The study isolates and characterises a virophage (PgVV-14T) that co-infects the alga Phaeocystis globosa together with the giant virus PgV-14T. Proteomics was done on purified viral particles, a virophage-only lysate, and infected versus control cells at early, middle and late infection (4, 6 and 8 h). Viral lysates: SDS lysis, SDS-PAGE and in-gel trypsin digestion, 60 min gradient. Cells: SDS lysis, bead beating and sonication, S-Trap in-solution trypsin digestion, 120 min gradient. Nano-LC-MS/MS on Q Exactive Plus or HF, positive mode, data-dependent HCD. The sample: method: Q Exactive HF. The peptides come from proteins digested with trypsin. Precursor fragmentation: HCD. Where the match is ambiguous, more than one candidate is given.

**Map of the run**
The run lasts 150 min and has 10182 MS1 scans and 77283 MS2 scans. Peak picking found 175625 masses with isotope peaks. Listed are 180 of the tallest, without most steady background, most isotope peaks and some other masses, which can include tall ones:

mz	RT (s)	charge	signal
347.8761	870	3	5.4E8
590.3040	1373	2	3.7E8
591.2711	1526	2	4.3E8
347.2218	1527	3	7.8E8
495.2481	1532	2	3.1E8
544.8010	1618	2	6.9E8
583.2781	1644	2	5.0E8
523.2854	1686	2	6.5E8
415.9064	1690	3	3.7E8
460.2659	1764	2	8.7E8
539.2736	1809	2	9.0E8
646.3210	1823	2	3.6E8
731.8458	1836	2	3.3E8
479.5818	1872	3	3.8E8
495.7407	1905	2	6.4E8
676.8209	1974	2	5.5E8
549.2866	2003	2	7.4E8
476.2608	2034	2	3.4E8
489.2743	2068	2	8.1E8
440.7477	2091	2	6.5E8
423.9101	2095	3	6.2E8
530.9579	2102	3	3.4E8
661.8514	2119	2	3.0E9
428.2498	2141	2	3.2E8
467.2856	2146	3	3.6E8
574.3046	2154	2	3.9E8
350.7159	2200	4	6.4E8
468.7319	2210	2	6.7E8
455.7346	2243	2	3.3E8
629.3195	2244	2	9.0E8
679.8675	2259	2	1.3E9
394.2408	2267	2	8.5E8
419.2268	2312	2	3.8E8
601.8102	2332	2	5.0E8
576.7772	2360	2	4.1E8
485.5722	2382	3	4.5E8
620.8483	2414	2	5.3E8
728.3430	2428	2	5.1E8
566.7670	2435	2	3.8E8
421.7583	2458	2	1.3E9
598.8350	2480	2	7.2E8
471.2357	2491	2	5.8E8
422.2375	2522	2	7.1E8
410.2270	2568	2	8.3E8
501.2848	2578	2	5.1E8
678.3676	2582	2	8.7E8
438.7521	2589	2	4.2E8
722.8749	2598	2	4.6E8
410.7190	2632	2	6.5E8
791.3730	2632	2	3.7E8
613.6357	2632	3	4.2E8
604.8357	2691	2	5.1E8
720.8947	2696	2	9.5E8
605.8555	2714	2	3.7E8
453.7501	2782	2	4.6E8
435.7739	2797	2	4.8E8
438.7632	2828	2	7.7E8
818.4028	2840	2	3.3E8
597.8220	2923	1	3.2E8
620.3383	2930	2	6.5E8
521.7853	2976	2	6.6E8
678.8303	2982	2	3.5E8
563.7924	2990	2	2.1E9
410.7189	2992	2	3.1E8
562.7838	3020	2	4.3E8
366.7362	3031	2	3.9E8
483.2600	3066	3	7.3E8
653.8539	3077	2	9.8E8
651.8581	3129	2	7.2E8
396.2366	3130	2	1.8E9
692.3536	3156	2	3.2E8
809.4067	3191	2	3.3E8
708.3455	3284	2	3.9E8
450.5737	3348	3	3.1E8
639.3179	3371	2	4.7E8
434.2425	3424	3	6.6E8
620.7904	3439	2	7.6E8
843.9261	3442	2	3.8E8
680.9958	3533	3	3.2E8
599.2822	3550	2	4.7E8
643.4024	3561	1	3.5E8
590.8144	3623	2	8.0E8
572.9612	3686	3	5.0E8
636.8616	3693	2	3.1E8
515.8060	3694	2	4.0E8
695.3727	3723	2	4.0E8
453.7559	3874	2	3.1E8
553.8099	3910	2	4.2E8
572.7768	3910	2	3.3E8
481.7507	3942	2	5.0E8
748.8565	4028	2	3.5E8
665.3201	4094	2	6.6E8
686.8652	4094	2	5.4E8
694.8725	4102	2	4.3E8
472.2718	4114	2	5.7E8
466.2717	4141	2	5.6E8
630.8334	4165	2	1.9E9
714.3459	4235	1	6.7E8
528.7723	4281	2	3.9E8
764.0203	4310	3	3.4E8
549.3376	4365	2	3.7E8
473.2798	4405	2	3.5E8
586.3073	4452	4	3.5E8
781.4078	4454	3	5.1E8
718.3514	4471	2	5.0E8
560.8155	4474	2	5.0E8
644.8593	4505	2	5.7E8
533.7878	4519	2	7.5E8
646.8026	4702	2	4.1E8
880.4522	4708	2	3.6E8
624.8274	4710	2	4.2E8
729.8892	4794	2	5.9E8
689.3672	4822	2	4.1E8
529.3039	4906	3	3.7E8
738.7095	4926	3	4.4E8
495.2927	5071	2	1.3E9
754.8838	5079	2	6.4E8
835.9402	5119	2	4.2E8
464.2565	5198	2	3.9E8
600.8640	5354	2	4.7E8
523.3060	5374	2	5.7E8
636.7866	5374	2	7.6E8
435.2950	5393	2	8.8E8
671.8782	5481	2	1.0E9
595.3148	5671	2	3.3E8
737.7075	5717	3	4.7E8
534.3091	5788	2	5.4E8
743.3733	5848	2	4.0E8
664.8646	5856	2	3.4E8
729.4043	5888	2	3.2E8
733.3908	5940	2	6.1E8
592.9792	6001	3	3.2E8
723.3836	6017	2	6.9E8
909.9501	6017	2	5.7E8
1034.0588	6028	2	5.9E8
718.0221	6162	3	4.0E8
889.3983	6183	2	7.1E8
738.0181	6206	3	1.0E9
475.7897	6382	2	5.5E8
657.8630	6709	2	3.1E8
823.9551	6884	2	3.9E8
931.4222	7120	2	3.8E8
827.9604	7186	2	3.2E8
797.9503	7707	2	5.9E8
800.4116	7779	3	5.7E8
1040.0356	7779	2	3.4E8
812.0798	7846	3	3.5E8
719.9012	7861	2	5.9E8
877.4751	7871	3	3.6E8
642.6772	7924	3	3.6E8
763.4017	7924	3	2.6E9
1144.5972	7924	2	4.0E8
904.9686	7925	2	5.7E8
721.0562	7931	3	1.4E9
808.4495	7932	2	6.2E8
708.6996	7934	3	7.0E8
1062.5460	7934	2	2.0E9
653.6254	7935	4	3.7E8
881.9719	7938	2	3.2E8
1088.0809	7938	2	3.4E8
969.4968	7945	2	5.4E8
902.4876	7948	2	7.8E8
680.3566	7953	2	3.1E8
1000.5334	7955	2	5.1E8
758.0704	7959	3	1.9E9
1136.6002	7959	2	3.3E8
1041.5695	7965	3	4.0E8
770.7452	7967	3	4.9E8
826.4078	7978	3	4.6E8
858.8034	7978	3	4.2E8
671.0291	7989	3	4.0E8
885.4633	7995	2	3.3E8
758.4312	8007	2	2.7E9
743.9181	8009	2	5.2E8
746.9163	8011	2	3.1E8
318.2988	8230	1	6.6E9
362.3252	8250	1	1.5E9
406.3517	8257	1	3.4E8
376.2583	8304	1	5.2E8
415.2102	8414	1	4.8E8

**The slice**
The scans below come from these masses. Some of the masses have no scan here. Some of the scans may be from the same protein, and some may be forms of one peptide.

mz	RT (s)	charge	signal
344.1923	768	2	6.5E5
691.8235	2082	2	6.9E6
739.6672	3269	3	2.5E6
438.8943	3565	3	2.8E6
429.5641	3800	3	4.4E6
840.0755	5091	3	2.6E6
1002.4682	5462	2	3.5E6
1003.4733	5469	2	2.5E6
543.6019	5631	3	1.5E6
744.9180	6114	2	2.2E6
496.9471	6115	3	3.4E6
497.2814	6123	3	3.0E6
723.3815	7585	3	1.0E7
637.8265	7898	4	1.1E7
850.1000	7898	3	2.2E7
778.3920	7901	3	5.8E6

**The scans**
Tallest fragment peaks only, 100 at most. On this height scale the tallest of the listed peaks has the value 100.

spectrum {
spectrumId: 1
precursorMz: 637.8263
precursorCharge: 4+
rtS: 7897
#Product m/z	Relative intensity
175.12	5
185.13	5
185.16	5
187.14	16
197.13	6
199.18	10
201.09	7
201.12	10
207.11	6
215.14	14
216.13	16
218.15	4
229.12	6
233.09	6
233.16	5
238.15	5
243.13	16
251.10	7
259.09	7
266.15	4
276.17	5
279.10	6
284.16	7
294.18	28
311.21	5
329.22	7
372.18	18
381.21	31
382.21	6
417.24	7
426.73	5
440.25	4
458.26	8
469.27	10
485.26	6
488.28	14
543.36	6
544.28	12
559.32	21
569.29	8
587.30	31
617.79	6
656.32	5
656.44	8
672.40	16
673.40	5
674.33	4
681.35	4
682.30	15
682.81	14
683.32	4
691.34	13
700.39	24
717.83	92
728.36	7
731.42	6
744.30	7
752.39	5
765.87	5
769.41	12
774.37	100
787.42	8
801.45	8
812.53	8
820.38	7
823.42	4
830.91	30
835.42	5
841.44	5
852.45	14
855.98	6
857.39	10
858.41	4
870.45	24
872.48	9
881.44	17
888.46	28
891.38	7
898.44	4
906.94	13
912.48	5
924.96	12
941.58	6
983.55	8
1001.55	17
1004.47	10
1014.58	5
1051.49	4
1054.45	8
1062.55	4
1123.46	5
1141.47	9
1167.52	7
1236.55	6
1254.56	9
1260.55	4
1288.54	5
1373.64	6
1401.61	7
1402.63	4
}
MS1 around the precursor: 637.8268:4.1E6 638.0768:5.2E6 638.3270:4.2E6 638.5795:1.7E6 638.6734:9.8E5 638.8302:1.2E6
Peak assignments: 185.13 -> LA internal; 187.14 -> TL-CO internal; 197.13 -> TL-H2O internal; 201.09 -> AE internal; 201.12 -> LS internal; 215.14 -> TL internal; 216.13 -> b2; 233.09 -> YS-H2O internal; 243.13 -> IE internal; 251.10 -> YS internal; 259.09 -> EE internal; 276.17 -> y2-H2O; 294.18 -> y2; 311.21 -> b3-H2O; 329.22 -> b3; 372.18 -> IEE internal; 381.21 -> y3; 440.25 -> b4-H2O; 458.26 -> b4; 485.26 -> IEEL internal; 544.28 -> y4; 569.29 -> b5-H2O; 587.30 -> b5; 617.79 -> y9++; 691.34 -> y5; 700.39 -> b6; 717.83 -> y11++; 769.41 -> b7-H2O; 774.37 -> y12++; 787.42 -> b7; 820.38 -> y6; 830.91 -> y13++; 870.45 -> b8-H2O; 881.44 -> y14++; 888.46 -> b8; 924.96 -> y15++; 983.55 -> b9-H2O; 1001.55 -> b9
Rank 1: SKIEELSTLLAEREEEFYSFK
Match confidence: 99%
Next best: none

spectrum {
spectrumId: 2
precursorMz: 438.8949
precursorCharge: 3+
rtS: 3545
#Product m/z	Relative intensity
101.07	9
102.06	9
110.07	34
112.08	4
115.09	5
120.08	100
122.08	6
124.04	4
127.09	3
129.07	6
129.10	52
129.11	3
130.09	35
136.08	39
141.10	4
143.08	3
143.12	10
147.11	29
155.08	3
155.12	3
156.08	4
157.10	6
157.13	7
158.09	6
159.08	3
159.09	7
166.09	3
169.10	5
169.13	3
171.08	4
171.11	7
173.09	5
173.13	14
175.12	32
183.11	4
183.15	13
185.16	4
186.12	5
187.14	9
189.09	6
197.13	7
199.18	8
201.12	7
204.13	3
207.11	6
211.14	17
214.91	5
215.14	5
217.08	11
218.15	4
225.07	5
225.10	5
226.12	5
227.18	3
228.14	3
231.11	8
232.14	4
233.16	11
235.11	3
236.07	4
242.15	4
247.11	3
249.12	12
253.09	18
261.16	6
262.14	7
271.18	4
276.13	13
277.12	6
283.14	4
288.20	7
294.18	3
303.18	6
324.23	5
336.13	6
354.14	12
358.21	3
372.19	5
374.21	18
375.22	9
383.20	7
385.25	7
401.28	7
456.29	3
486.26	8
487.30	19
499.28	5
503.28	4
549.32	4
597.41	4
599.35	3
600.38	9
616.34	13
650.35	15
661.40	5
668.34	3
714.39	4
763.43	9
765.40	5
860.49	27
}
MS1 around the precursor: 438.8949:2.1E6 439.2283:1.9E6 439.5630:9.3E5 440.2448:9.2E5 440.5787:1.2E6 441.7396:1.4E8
Peak assignments: 101.07 -> imm Q; 110.07 -> imm H; 120.08 -> imm F; 129.10 -> y1-H2O; 130.09 -> y1-NH3; 147.11 -> y1; 262.14 -> y2; 336.13 -> TDH-H2O internal; 354.14 -> TDH internal; 358.21 -> PLF internal; 375.22 -> y3; 486.26 -> y4-NH3; 499.28 -> y8++; 503.28 -> y4; 599.35 -> PLFQL internal; 650.35 -> y5; 763.43 -> y6; 860.49 -> y7
Rank 1: TTDHPLFQLDK
Match confidence: 99%
Next best: none

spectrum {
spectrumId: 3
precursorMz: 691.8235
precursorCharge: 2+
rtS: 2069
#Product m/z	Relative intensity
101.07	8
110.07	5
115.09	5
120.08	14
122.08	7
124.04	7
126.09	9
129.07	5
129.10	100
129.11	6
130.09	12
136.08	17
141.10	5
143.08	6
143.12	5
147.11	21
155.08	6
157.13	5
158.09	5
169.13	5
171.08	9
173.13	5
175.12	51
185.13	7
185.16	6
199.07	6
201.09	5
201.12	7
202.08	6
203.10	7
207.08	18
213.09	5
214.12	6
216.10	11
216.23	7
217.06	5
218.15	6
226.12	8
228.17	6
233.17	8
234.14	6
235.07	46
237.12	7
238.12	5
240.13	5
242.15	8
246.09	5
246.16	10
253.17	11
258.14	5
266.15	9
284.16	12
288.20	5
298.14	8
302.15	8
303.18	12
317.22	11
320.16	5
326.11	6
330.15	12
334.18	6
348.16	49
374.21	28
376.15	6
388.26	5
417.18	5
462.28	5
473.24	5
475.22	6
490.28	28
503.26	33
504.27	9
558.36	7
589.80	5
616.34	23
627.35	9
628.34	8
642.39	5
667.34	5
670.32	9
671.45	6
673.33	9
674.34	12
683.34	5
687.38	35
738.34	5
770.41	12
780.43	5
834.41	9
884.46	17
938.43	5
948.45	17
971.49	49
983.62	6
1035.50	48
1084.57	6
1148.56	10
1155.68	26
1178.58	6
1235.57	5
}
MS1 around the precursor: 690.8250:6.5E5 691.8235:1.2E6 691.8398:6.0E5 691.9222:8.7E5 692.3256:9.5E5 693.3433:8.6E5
Peak assignments: 129.11 -> imm R; 158.09 -> y1-NH3; 171.08 -> b2-CH4SO; 175.12 -> y1; 207.08 -> a2; 217.06 -> b2-H2O; 235.07 -> b2; 246.16 -> y2; 284.16 -> b3-CH4SO; 303.18 -> y3; 320.16 -> a3; 330.15 -> b3-H2O; 348.16 -> b3; 374.21 -> y4; 417.18 -> b4-H2O; 503.26 -> y5; 616.34 -> y6; 687.38 -> y7; 770.41 -> y8-CH4SO; 834.41 -> y8; 884.46 -> y9-CH4SO; 948.45 -> y9; 971.49 -> y10-CH4SO; 1035.50 -> y10; 1084.57 -> y11-CH4SO; 1148.56 -> y11
Rank 1: M(ox)SISNM(ox)AIEAGAR
Match confidence: 99%
Next best: none

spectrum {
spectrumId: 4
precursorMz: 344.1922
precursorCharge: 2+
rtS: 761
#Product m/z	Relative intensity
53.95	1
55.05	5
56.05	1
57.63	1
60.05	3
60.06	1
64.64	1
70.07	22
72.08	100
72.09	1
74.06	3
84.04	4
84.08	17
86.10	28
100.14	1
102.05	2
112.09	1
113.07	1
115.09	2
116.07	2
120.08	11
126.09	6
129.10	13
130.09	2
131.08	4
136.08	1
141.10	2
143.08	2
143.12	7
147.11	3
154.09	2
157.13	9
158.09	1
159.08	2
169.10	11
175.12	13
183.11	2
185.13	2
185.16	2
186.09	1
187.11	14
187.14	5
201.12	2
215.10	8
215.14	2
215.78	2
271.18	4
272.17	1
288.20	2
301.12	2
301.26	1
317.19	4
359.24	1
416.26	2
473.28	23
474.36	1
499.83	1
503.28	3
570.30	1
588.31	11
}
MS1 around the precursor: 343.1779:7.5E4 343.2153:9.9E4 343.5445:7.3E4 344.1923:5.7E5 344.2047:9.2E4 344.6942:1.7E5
Peak assignments: 72.08 -> imm V; 86.10 -> imm L/I; 112.09 -> imm R-NH3; 157.13 -> AI-CO internal; 158.09 -> y1-NH3; 175.12 -> y1; 185.13 -> AI internal; 186.09 -> GGA internal; 187.11 -> a2; 215.10 -> b2; 271.18 -> y2-NH3; 288.20 -> y2; 301.12 -> DGGA internal; 359.24 -> y3; 416.26 -> y4; 473.28 -> y5; 570.30 -> y6-H2O; 588.31 -> y6
Rank 1: VDGGAIR
Match confidence: 99%
Next best: none

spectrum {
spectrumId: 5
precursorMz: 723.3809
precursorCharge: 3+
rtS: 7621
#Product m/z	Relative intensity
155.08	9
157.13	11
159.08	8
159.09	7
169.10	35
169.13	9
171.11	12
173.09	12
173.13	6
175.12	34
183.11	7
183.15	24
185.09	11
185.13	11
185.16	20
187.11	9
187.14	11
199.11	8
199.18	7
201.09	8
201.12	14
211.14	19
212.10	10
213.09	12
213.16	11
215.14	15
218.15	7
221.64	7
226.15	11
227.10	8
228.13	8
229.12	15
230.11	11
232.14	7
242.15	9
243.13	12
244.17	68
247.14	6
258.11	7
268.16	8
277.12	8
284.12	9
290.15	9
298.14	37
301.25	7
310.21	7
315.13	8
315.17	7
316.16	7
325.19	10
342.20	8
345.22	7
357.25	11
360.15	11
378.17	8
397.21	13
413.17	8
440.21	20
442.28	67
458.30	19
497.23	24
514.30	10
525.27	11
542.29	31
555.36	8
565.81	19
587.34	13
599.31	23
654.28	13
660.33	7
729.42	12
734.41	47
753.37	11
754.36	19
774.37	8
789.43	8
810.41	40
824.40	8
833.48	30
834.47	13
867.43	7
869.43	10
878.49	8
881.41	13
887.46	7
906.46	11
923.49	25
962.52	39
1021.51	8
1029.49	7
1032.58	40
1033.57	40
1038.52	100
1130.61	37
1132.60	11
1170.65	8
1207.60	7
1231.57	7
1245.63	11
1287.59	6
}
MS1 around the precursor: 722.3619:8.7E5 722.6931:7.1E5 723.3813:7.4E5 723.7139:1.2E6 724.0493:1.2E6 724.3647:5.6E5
Peak assignments: 155.08 -> GP internal; 169.10 -> b2-NH3; 171.11 -> GL internal; 173.09 -> AE-CO internal; 183.15 -> LP-CO internal; 185.09 -> DP-CO internal; 187.14 -> TL-CO internal; 201.09 -> AE internal; 201.12 -> LD-CO internal; 211.14 -> LP internal; 212.10 -> GPG internal; 213.09 -> DP internal; 215.14 -> TL internal; 226.15 -> y2-H2O; 228.13 -> QV internal; 229.12 -> LD internal; 230.11 -> EQ-CO internal; 244.17 -> y2; 247.14 -> VF internal; 258.11 -> EQ internal; 277.12 -> FE internal; 284.12 -> DPA internal; 298.14 -> b3-NH3; 315.13 -> GEQ internal; 315.17 -> b3; 325.19 -> PGGL internal; 357.25 -> y3; 360.15 -> FET-H2O internal; 378.17 -> FET internal; 397.21 -> LDPA internal; 413.17 -> DPAE internal; 440.21 -> PGGLD internal; 458.30 -> y4; 514.30 -> a5; 525.27 -> b5-NH3; 542.29 -> b5; 565.81 -> y10++; 587.34 -> y5; 599.31 -> b6; 734.41 -> y6; 810.41 -> b9; 833.48 -> y7; 906.46 -> b10-NH3; 923.49 -> b10; 962.52 -> y8; 1038.52 -> b11; 1130.61 -> y10; 1245.63 -> y11
Rank 1: KGEQVGPGGLDPAEVFETLPK
Match confidence: 99%
Next best: none

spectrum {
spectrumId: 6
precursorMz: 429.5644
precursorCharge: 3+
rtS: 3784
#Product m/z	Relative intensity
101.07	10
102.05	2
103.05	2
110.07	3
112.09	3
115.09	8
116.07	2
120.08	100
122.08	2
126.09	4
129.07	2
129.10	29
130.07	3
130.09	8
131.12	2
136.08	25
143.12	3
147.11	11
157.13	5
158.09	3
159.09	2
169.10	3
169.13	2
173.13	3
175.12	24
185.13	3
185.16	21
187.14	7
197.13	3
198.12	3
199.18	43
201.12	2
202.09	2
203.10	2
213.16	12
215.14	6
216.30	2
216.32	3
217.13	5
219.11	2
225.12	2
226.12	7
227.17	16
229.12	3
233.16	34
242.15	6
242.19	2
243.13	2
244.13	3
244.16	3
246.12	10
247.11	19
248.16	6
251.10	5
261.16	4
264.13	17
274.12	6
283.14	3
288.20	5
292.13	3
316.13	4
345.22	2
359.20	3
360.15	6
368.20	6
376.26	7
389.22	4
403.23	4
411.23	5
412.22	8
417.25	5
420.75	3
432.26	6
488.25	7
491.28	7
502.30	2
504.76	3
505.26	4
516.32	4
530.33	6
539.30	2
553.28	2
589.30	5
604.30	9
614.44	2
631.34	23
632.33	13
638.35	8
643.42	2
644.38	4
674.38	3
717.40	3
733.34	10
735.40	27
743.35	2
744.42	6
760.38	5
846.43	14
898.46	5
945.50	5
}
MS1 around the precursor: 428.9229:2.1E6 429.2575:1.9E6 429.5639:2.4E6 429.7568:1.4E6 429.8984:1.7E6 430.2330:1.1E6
Peak assignments: 101.07 -> imm Q; 116.07 -> y2-NH3++; 120.08 -> imm F; 129.10 -> y1-H2O; 130.09 -> y1-NH3; 136.08 -> imm Y; 147.11 -> y1; 233.16 -> a2; 248.16 -> y2; 261.16 -> b2; 359.20 -> y6-H2O++; 360.15 -> PFD internal; 368.20 -> y6++; 376.26 -> y3; 389.22 -> b3; 488.25 -> PFDK internal; 491.28 -> y4; 504.76 -> y8-H2O++; 505.26 -> y8-NH3++; 589.30 -> PFDKT internal; 638.35 -> y5; 717.40 -> y6-H2O; 735.40 -> y6; 898.46 -> y7
Rank 1: FIQYPFDKTK
Match confidence: 99%
Next best: none

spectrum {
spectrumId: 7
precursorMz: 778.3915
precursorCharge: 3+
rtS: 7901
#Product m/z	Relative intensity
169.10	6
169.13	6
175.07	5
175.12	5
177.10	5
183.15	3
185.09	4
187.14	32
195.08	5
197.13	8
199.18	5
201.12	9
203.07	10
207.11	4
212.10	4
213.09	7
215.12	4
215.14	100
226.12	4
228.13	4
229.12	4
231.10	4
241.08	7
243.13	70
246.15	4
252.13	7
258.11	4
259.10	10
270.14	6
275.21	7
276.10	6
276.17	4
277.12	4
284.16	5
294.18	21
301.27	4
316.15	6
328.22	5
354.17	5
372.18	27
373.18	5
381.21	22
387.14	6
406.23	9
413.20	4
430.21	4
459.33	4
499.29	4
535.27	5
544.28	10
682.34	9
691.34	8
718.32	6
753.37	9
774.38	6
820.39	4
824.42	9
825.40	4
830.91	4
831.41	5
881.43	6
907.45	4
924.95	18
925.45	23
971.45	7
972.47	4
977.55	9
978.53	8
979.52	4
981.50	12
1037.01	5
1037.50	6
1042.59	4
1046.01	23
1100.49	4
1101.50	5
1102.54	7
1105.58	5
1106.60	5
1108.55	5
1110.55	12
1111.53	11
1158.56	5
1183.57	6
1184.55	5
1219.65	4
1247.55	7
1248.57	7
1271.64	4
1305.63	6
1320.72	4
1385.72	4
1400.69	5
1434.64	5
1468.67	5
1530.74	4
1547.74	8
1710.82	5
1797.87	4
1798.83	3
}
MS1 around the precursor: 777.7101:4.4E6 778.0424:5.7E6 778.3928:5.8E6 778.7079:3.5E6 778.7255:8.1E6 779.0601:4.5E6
Against scan 1, the neutral mass is about 215.12 Da lighter. The peaks in common include scan 1's y3, y4, y5, y6, y12++, y13++, y14++ and y15++. Moved by the same mass: scan 1's b4 to 243.13 (b2 here), b5 to 372.18 (b3 here).
Peak assignments: 201.12 -> LS internal; 215.14 -> a2; 243.13 -> b2; 276.17 -> y2-H2O; 277.12 -> EF internal; 294.18 -> y2; 328.22 -> TLL internal; 354.17 -> b3-H2O; 372.18 -> b3; 381.21 -> y3; 544.28 -> y4; 691.34 -> y5; 774.38 -> y12++; 820.39 -> y6; 830.91 -> y13++; 831.41 -> y13++ isotope; 881.43 -> y14++; 924.95 -> y15++; 925.45 -> y15++ isotope; 981.50 -> y16++; 1037.01 -> y17-H2O++; 1037.50 -> y17-NH3++; 1046.01 -> y17++; 1110.55 -> y18++; 1434.64 -> y11; 1530.74 -> y12-NH3; 1547.74 -> y12
Rank 1: IEELSTLLAEREEEFYSFK
Match confidence: 99%
Next best: none

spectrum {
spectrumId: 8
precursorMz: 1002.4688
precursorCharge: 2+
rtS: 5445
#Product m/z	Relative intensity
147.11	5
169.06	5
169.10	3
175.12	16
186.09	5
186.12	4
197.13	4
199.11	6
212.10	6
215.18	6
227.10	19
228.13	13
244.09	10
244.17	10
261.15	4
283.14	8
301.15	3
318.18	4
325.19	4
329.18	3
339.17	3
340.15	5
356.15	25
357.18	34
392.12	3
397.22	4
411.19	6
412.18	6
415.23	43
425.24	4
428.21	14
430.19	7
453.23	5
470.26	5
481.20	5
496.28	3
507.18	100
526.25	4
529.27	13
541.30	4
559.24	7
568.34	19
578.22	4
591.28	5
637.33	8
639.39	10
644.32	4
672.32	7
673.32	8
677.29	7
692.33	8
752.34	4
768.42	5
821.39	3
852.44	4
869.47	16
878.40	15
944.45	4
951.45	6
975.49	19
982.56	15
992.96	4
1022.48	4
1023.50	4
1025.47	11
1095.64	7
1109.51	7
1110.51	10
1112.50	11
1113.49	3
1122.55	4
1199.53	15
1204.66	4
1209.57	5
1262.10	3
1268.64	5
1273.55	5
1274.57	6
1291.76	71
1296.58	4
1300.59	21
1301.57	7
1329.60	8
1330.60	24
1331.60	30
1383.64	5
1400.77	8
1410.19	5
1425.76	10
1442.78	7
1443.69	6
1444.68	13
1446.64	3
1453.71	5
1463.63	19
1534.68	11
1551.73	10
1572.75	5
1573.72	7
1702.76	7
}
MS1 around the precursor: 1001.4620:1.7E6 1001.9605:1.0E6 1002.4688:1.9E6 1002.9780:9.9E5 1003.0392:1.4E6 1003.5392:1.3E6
Peak assignments: 147.11 -> y1; 186.12 -> y2-H2O; 212.10 -> PGG internal; 228.13 -> b2; 261.15 -> y3; 301.15 -> y4-NH3; 318.18 -> y4; 329.18 -> a3; 339.17 -> b3-H2O; 340.15 -> b3-NH3; 357.18 -> b3; 415.23 -> y5; 428.21 -> NELA internal; 453.23 -> b4-NH3; 470.26 -> b4; 529.27 -> y6; 541.30 -> b5; 692.33 -> y7; 821.39 -> y8; 878.40 -> y9; 1025.47 -> y10; 1109.51 -> b10-NH3; 1112.50 -> y11; 1199.53 -> y12; 1300.59 -> y13; 1463.63 -> y14; 1534.68 -> y15
Rank 1: INELAYTSSFGEYNPGGGK
Match confidence: 99%
Next best: none

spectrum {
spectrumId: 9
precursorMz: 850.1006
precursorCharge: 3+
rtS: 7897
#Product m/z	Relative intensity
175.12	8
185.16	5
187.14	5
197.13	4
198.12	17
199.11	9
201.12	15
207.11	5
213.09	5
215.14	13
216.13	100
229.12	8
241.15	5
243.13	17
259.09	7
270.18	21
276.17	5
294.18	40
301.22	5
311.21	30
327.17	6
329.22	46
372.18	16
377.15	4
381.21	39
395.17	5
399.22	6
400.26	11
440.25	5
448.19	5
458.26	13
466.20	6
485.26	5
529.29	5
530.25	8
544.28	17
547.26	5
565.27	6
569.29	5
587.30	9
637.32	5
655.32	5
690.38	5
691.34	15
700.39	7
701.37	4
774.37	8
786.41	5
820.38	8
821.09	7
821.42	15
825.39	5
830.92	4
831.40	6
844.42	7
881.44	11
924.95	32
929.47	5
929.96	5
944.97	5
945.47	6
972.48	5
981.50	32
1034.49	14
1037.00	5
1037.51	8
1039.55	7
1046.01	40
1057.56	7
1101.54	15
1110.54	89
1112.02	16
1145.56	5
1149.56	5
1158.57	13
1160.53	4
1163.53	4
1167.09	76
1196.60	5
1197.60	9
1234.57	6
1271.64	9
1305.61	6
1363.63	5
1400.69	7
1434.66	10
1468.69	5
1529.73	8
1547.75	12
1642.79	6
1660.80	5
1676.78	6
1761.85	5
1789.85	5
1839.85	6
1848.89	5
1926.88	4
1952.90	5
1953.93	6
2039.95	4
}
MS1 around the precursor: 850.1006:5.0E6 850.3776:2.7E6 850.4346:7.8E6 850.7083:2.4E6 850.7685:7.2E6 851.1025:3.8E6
Same neutral mass as scan 1, at another charge and at about the same time. The peaks in common include that scan's y3, y4, y5, y6, y12++, y13++, y14++ and y15++.
Peak assignments: 187.14 -> TL-CO internal; 197.13 -> TL-H2O internal; 198.12 -> b2-H2O; 199.11 -> b2-NH3; 201.12 -> LS internal; 215.14 -> TL internal; 216.13 -> b2; 243.13 -> IE internal; 259.09 -> EE internal; 276.17 -> y2-H2O; 294.18 -> y2; 301.22 -> a3; 311.21 -> b3-H2O; 329.22 -> b3; 372.18 -> IEE internal; 381.21 -> y3; 440.25 -> b4-H2O; 458.26 -> b4; 485.26 -> IEEL internal; 544.28 -> y4; 569.29 -> b5-H2O; 587.30 -> b5; 691.34 -> y5; 700.39 -> b6; 774.37 -> y12++; 820.38 -> y6; 821.09 -> y20+++; 830.92 -> y13++; 844.42 -> parent-NH3+++; 881.44 -> y14++; 924.95 -> y15++; 929.47 -> b16++; 972.48 -> y16-H2O++; 981.50 -> y16++; 1037.00 -> y17-H2O++; 1037.51 -> y17-NH3++; 1046.01 -> y17++; 1101.54 -> y18-H2O++; 1110.54 -> y18++; 1158.57 -> y19-NH3++; 1167.09 -> y19++; 1234.57 -> y9; 1363.63 -> y10; 1434.66 -> y11; 1529.73 -> y12-H2O; 1547.75 -> y12; 1642.79 -> y13-H2O; 1660.80 -> y13; 1761.85 -> y14; 1848.89 -> y15
Rank 1: SKIEELSTLLAEREEEFYSFK
Match confidence: 99%
Next best: none

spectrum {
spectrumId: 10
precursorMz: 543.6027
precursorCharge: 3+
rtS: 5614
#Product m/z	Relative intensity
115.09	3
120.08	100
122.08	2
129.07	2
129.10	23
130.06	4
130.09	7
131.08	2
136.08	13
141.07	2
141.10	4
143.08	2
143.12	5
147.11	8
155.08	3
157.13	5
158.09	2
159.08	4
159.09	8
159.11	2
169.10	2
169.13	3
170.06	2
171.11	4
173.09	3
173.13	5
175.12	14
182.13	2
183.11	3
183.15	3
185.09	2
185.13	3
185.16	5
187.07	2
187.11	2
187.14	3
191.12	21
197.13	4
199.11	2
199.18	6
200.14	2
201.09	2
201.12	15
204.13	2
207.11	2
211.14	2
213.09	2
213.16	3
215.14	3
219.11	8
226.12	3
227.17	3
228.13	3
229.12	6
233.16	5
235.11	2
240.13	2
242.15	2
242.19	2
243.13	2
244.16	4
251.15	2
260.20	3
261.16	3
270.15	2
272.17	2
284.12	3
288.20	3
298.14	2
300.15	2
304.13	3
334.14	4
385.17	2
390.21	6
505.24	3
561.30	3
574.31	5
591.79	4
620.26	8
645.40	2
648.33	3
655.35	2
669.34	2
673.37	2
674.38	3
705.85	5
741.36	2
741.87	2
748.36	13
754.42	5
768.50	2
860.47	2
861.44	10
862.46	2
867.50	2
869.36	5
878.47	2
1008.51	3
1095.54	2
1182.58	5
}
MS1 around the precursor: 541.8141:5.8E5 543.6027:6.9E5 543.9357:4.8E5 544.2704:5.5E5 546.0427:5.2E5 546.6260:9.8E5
Peak assignments: 120.08 -> imm F; 158.09 -> y1-NH3; 159.08 -> AD-CO internal; 173.13 -> IS-CO internal; 175.12 -> y1; 183.11 -> IS-H2O internal; 187.07 -> AD internal; 191.12 -> a2; 201.12 -> IS internal; 207.11 -> SF-CO internal; 219.11 -> b2; 229.12 -> DI internal; 233.16 -> FI-CO internal; 235.11 -> SF internal; 242.19 -> IK internal; 261.16 -> FI internal; 300.15 -> ADI internal; 334.14 -> b3; 390.21 -> y3; 505.24 -> y4; 591.79 -> y10++; 620.26 -> y5; 648.33 -> y11++; 705.85 -> y12++; 741.36 -> y13++; 748.36 -> y6; 861.44 -> y7; 1008.51 -> y8; 1095.54 -> y9; 1182.58 -> y10
Rank 1: FADISSFIKN(deam)DQSR
Match confidence: 99%
Next best: none

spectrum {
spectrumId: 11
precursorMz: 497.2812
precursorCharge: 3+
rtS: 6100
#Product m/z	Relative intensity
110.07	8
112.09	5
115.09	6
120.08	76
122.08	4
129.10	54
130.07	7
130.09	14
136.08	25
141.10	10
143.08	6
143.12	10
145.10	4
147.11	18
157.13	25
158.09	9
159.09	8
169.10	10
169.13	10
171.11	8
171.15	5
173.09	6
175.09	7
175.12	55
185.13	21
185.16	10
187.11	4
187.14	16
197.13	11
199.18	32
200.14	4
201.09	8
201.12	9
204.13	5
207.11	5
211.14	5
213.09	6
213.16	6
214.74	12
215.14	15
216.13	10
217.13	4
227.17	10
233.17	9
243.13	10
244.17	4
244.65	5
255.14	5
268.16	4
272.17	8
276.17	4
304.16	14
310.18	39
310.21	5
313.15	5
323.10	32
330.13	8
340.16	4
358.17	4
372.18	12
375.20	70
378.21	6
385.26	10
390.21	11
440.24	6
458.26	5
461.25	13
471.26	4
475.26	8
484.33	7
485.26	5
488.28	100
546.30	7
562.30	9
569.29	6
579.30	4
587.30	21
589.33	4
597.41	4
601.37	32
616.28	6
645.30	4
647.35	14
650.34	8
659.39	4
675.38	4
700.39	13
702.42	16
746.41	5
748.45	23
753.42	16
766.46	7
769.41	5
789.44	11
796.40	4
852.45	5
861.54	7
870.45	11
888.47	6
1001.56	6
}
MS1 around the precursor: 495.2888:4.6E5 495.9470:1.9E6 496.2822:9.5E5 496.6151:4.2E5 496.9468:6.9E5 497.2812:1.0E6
Peak assignments: 112.09 -> imm R-NH3; 158.09 -> y1-NH3; 175.12 -> y1; 216.13 -> b2; 244.65 -> y4++; 304.16 -> y2; 358.17 -> y3-NH3; 372.18 -> IEE internal; 375.20 -> y3; 458.26 -> b4; 485.26 -> IEEL internal; 488.28 -> y4; 569.29 -> b5-H2O; 587.30 -> b5; 601.37 -> y5; 700.39 -> b6; 702.42 -> y6; 769.41 -> b7-H2O; 789.44 -> y7; 870.45 -> b8-H2O; 888.47 -> b8; 1001.56 -> b9
Rank 1: SKIEELSTLLAER via the M+1 peak
Match confidence: 98%
Next best: none

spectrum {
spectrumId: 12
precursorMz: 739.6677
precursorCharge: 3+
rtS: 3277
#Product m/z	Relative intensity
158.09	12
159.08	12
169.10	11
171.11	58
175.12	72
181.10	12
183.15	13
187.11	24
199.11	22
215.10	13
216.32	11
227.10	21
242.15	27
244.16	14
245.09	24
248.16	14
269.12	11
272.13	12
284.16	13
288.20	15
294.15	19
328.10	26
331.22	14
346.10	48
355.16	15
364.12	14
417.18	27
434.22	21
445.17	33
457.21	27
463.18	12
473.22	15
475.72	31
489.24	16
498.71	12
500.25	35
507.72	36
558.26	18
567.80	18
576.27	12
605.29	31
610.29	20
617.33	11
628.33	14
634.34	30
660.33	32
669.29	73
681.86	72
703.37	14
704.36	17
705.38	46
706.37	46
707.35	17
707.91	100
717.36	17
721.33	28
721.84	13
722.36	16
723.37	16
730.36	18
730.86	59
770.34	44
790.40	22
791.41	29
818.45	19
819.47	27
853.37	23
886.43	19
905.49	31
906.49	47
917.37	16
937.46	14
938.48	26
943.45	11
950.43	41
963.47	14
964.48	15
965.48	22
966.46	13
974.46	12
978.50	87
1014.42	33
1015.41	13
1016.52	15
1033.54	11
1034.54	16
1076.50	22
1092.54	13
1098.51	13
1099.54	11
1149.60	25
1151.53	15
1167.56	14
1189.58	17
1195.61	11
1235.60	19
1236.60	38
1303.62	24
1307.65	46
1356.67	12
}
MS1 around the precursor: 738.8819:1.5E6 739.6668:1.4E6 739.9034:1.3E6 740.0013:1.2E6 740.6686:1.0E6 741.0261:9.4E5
Peak assignments: no ion series assigned
Rank 1: no confident match

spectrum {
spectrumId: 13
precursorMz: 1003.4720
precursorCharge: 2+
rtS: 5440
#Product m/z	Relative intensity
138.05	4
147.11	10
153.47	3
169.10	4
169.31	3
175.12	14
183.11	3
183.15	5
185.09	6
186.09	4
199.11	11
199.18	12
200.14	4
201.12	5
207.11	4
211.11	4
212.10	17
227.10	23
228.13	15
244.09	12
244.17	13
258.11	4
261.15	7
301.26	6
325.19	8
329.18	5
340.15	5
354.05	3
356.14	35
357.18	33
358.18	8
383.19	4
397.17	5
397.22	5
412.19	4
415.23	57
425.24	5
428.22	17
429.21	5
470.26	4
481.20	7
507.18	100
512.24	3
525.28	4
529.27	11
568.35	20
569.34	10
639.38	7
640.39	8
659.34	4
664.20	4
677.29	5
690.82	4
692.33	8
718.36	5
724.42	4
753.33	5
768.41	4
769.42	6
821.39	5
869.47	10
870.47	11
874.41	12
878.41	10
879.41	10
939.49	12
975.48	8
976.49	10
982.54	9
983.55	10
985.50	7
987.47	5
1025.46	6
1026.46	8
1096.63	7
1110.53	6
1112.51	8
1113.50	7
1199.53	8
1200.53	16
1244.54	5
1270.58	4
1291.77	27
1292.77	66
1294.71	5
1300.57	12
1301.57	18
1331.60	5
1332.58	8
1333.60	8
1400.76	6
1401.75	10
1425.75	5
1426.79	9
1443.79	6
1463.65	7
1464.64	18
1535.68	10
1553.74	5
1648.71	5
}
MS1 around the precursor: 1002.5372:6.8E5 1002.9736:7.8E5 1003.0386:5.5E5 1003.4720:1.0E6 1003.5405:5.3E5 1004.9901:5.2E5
Peak assignments: 147.11 -> y1; 200.14 -> a2; 211.11 -> b2-NH3; 212.10 -> PGG internal; 228.13 -> b2; 261.15 -> y3; 329.18 -> a3; 340.15 -> b3-NH3; 357.18 -> b3; 415.23 -> y5; 428.22 -> NELA internal; 470.26 -> b4; 512.24 -> y6-NH3; 529.27 -> y6; 692.33 -> y7; 821.39 -> y8; 878.41 -> y9; 879.41 -> y9 isotope; 1025.46 -> y10; 1026.46 -> y10 isotope; 1112.51 -> y11; 1199.53 -> y12; 1200.53 -> y12 isotope; 1300.57 -> y13; 1301.57 -> y13 isotope; 1463.65 -> y14
Rank 1: INELAYTSSFGEYNPGGGK via the M+2 peak
Match confidence: 99%
Next best: none

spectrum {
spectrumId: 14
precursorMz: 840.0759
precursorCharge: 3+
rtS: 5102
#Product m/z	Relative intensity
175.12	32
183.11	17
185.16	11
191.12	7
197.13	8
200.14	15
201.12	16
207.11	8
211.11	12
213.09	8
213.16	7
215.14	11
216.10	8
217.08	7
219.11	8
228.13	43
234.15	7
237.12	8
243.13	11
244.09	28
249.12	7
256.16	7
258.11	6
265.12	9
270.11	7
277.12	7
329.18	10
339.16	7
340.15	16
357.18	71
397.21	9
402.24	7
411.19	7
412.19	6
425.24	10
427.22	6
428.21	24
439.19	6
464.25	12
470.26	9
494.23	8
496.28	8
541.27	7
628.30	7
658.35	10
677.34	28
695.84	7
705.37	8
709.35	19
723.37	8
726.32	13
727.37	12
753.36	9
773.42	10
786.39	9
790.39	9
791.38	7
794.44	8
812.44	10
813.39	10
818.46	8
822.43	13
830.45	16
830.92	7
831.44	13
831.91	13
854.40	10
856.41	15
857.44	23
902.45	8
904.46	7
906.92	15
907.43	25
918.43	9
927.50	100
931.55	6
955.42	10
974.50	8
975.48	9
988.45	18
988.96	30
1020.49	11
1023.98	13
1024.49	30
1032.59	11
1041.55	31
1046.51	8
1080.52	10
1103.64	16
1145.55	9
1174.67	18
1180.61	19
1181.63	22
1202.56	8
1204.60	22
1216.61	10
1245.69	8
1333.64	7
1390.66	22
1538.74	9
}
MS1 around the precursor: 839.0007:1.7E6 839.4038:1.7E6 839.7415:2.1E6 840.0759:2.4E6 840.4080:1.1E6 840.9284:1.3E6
Peak assignments: 175.12 -> y1; 200.14 -> a2; 211.11 -> b2-NH3; 228.13 -> b2; 329.18 -> a3; 339.16 -> b3-H2O; 340.15 -> b3-NH3; 357.18 -> b3; 402.24 -> y3; 428.21 -> NELA internal; 464.25 -> y9++; 470.26 -> b4; 695.84 -> y13++; 773.42 -> y7; 812.44 -> y8-H2O; 830.45 -> y8; 856.41 -> y16++; 906.92 -> y17++; 907.43 -> y17++ isotope; 927.50 -> y9; 988.45 -> y18++; 988.96 -> y18++ isotope; 1023.98 -> y19++; 1024.49 -> y19++ isotope; 1041.55 -> y10; 1080.52 -> y20++; 1204.60 -> y11; 1333.64 -> y12; 1390.66 -> y13
Rank 1: INELAYTSSFGEYNPGGGKEQVR via the M+2 peak
Match confidence: 99%
Next best: none

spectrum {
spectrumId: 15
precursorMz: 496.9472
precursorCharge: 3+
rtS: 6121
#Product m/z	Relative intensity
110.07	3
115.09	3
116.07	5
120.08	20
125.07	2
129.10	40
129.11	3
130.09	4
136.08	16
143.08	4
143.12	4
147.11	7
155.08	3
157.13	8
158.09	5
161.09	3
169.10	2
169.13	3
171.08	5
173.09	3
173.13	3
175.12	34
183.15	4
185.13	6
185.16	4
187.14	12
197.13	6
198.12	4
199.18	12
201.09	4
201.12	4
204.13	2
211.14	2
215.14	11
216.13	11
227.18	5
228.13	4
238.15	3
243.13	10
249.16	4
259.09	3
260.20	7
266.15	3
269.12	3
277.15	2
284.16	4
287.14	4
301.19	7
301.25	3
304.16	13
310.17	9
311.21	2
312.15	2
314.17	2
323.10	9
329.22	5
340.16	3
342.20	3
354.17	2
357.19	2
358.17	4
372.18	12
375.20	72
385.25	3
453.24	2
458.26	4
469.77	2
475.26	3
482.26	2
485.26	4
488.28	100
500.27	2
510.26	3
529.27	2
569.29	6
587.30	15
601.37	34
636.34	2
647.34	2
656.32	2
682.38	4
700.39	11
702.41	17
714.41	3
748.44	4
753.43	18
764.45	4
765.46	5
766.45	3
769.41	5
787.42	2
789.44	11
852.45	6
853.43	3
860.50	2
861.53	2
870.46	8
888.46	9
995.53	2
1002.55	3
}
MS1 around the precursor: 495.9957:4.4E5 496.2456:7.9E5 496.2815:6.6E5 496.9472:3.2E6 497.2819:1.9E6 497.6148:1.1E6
Relative to scan 1, the neutral mass is about 1059.46 Da lighter. Shared peaks include that scan's b2, b3, b4, b5, b6, b7 and b8. Moved by the same mass, divided by the ion's charge: that scan's y13++ to 301.19 (y5++ here).
Peak assignments: 129.11 -> imm R; 157.13 -> LA-CO internal; 158.09 -> y1-NH3; 173.09 -> AE-CO internal; 173.13 -> LS-CO internal; 175.12 -> y1; 185.13 -> LA internal; 187.14 -> TL-CO internal; 197.13 -> TL-H2O internal; 198.12 -> b2-H2O; 199.18 -> LL-CO internal; 201.09 -> AE internal; 201.12 -> LS internal; 215.14 -> TL internal; 216.13 -> b2; 227.18 -> LL internal; 243.13 -> IE internal; 259.09 -> EE internal; 287.14 -> y2-NH3; 301.19 -> y5++; 304.16 -> y2; 311.21 -> b3-H2O; 329.22 -> b3; 354.17 -> IEE-H2O internal; 357.19 -> y3-H2O; 358.17 -> y3-NH3; 372.18 -> IEE internal; 375.20 -> y3; 458.26 -> b4; 485.26 -> IEEL internal; 488.28 -> y4; 500.27 -> KIEE internal; 569.29 -> b5-H2O; 587.30 -> b5; 601.37 -> y5; 682.38 -> b6-H2O; 700.39 -> b6; 702.41 -> y6; 769.41 -> b7-H2O; 787.42 -> b7; 789.44 -> y7; 870.46 -> b8-H2O; 888.46 -> b8
Rank 1: SKIEELSTLLAER
Match confidence: 98%
Next best: none

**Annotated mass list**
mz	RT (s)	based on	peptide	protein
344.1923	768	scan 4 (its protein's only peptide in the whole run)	VDGGAIR	Uncharacterized protein (A0A7S0HD69) (rests on one peptide)
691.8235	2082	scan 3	M(ox)SISNM(ox)AIEAGAR	3-isopropylmalate dehydratase (A0A7S0F4C5)
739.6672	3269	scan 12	unlabelled	-
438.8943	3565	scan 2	TTDHPLFQLDK	Uncharacterized protein (A0A7S0I644)
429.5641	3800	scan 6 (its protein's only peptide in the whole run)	FIQYPFDKTK	Uncharacterized protein (A0A7S0HTD7) (rests on one peptide)
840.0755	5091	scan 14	INELAYTSSFGEYNPGGGKEQVR via the M+2 peak	Uncharacterized protein (A0A7S0I644)
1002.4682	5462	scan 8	INELAYTSSFGEYNPGGGK	Uncharacterized protein (A0A7S0I644)
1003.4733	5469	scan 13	INELAYTSSFGEYNPGGGK via the M+2 peak	Uncharacterized protein (A0A7S0I644)
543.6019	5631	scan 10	FADISSFIKN(deam)DQSR	3-isopropylmalate dehydratase (A0A7S0F4C5)
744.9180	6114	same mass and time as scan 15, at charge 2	SKIEELSTLLAER	Uncharacterized protein (A0A7S0HWH5)
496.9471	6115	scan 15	SKIEELSTLLAER	Uncharacterized protein (A0A7S0HWH5)
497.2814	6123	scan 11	SKIEELSTLLAER via the M+1 peak	Uncharacterized protein (A0A7S0HWH5)
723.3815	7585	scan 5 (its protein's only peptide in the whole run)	KGEQVGPGGLDPAEVFETLPK	Cdc37 C-terminal domain-containing protein (A0A7S0EVG9) (rests on one peptide)
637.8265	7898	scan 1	SKIEELSTLLAEREEEFYSFK	Uncharacterized protein (A0A7S0HWH5)
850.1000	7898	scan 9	SKIEELSTLLAEREEEFYSFK	Uncharacterized protein (A0A7S0HWH5)
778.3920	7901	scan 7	IEELSTLLAEREEEFYSFK	Uncharacterized protein (A0A7S0HWH5)

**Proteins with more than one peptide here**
- Scans 1, 7, 9, 11 and 15: 3 peptides of Uncharacterized protein (PANT1444_LOCUS17353, A0A7S0HWH5, Phaeocystis antarctica). These scans cover residues 129-149 of its 206 residues.
- Scans 2, 8, 13 and 14: 3 peptides of Uncharacterized protein (PANT1444_LOCUS21748, A0A7S0I644, Phaeocystis antarctica). These scans cover residues 116-126 and 158-180 of its 206 residues.
- Scans 3 and 10: 2 peptides of 3-isopropylmalate dehydratase (PANT1444_LOCUS15464, A0A7S0F4C5, Phaeocystis antarctica). These scans cover residues 111-124 and 261-273 of its 399 residues.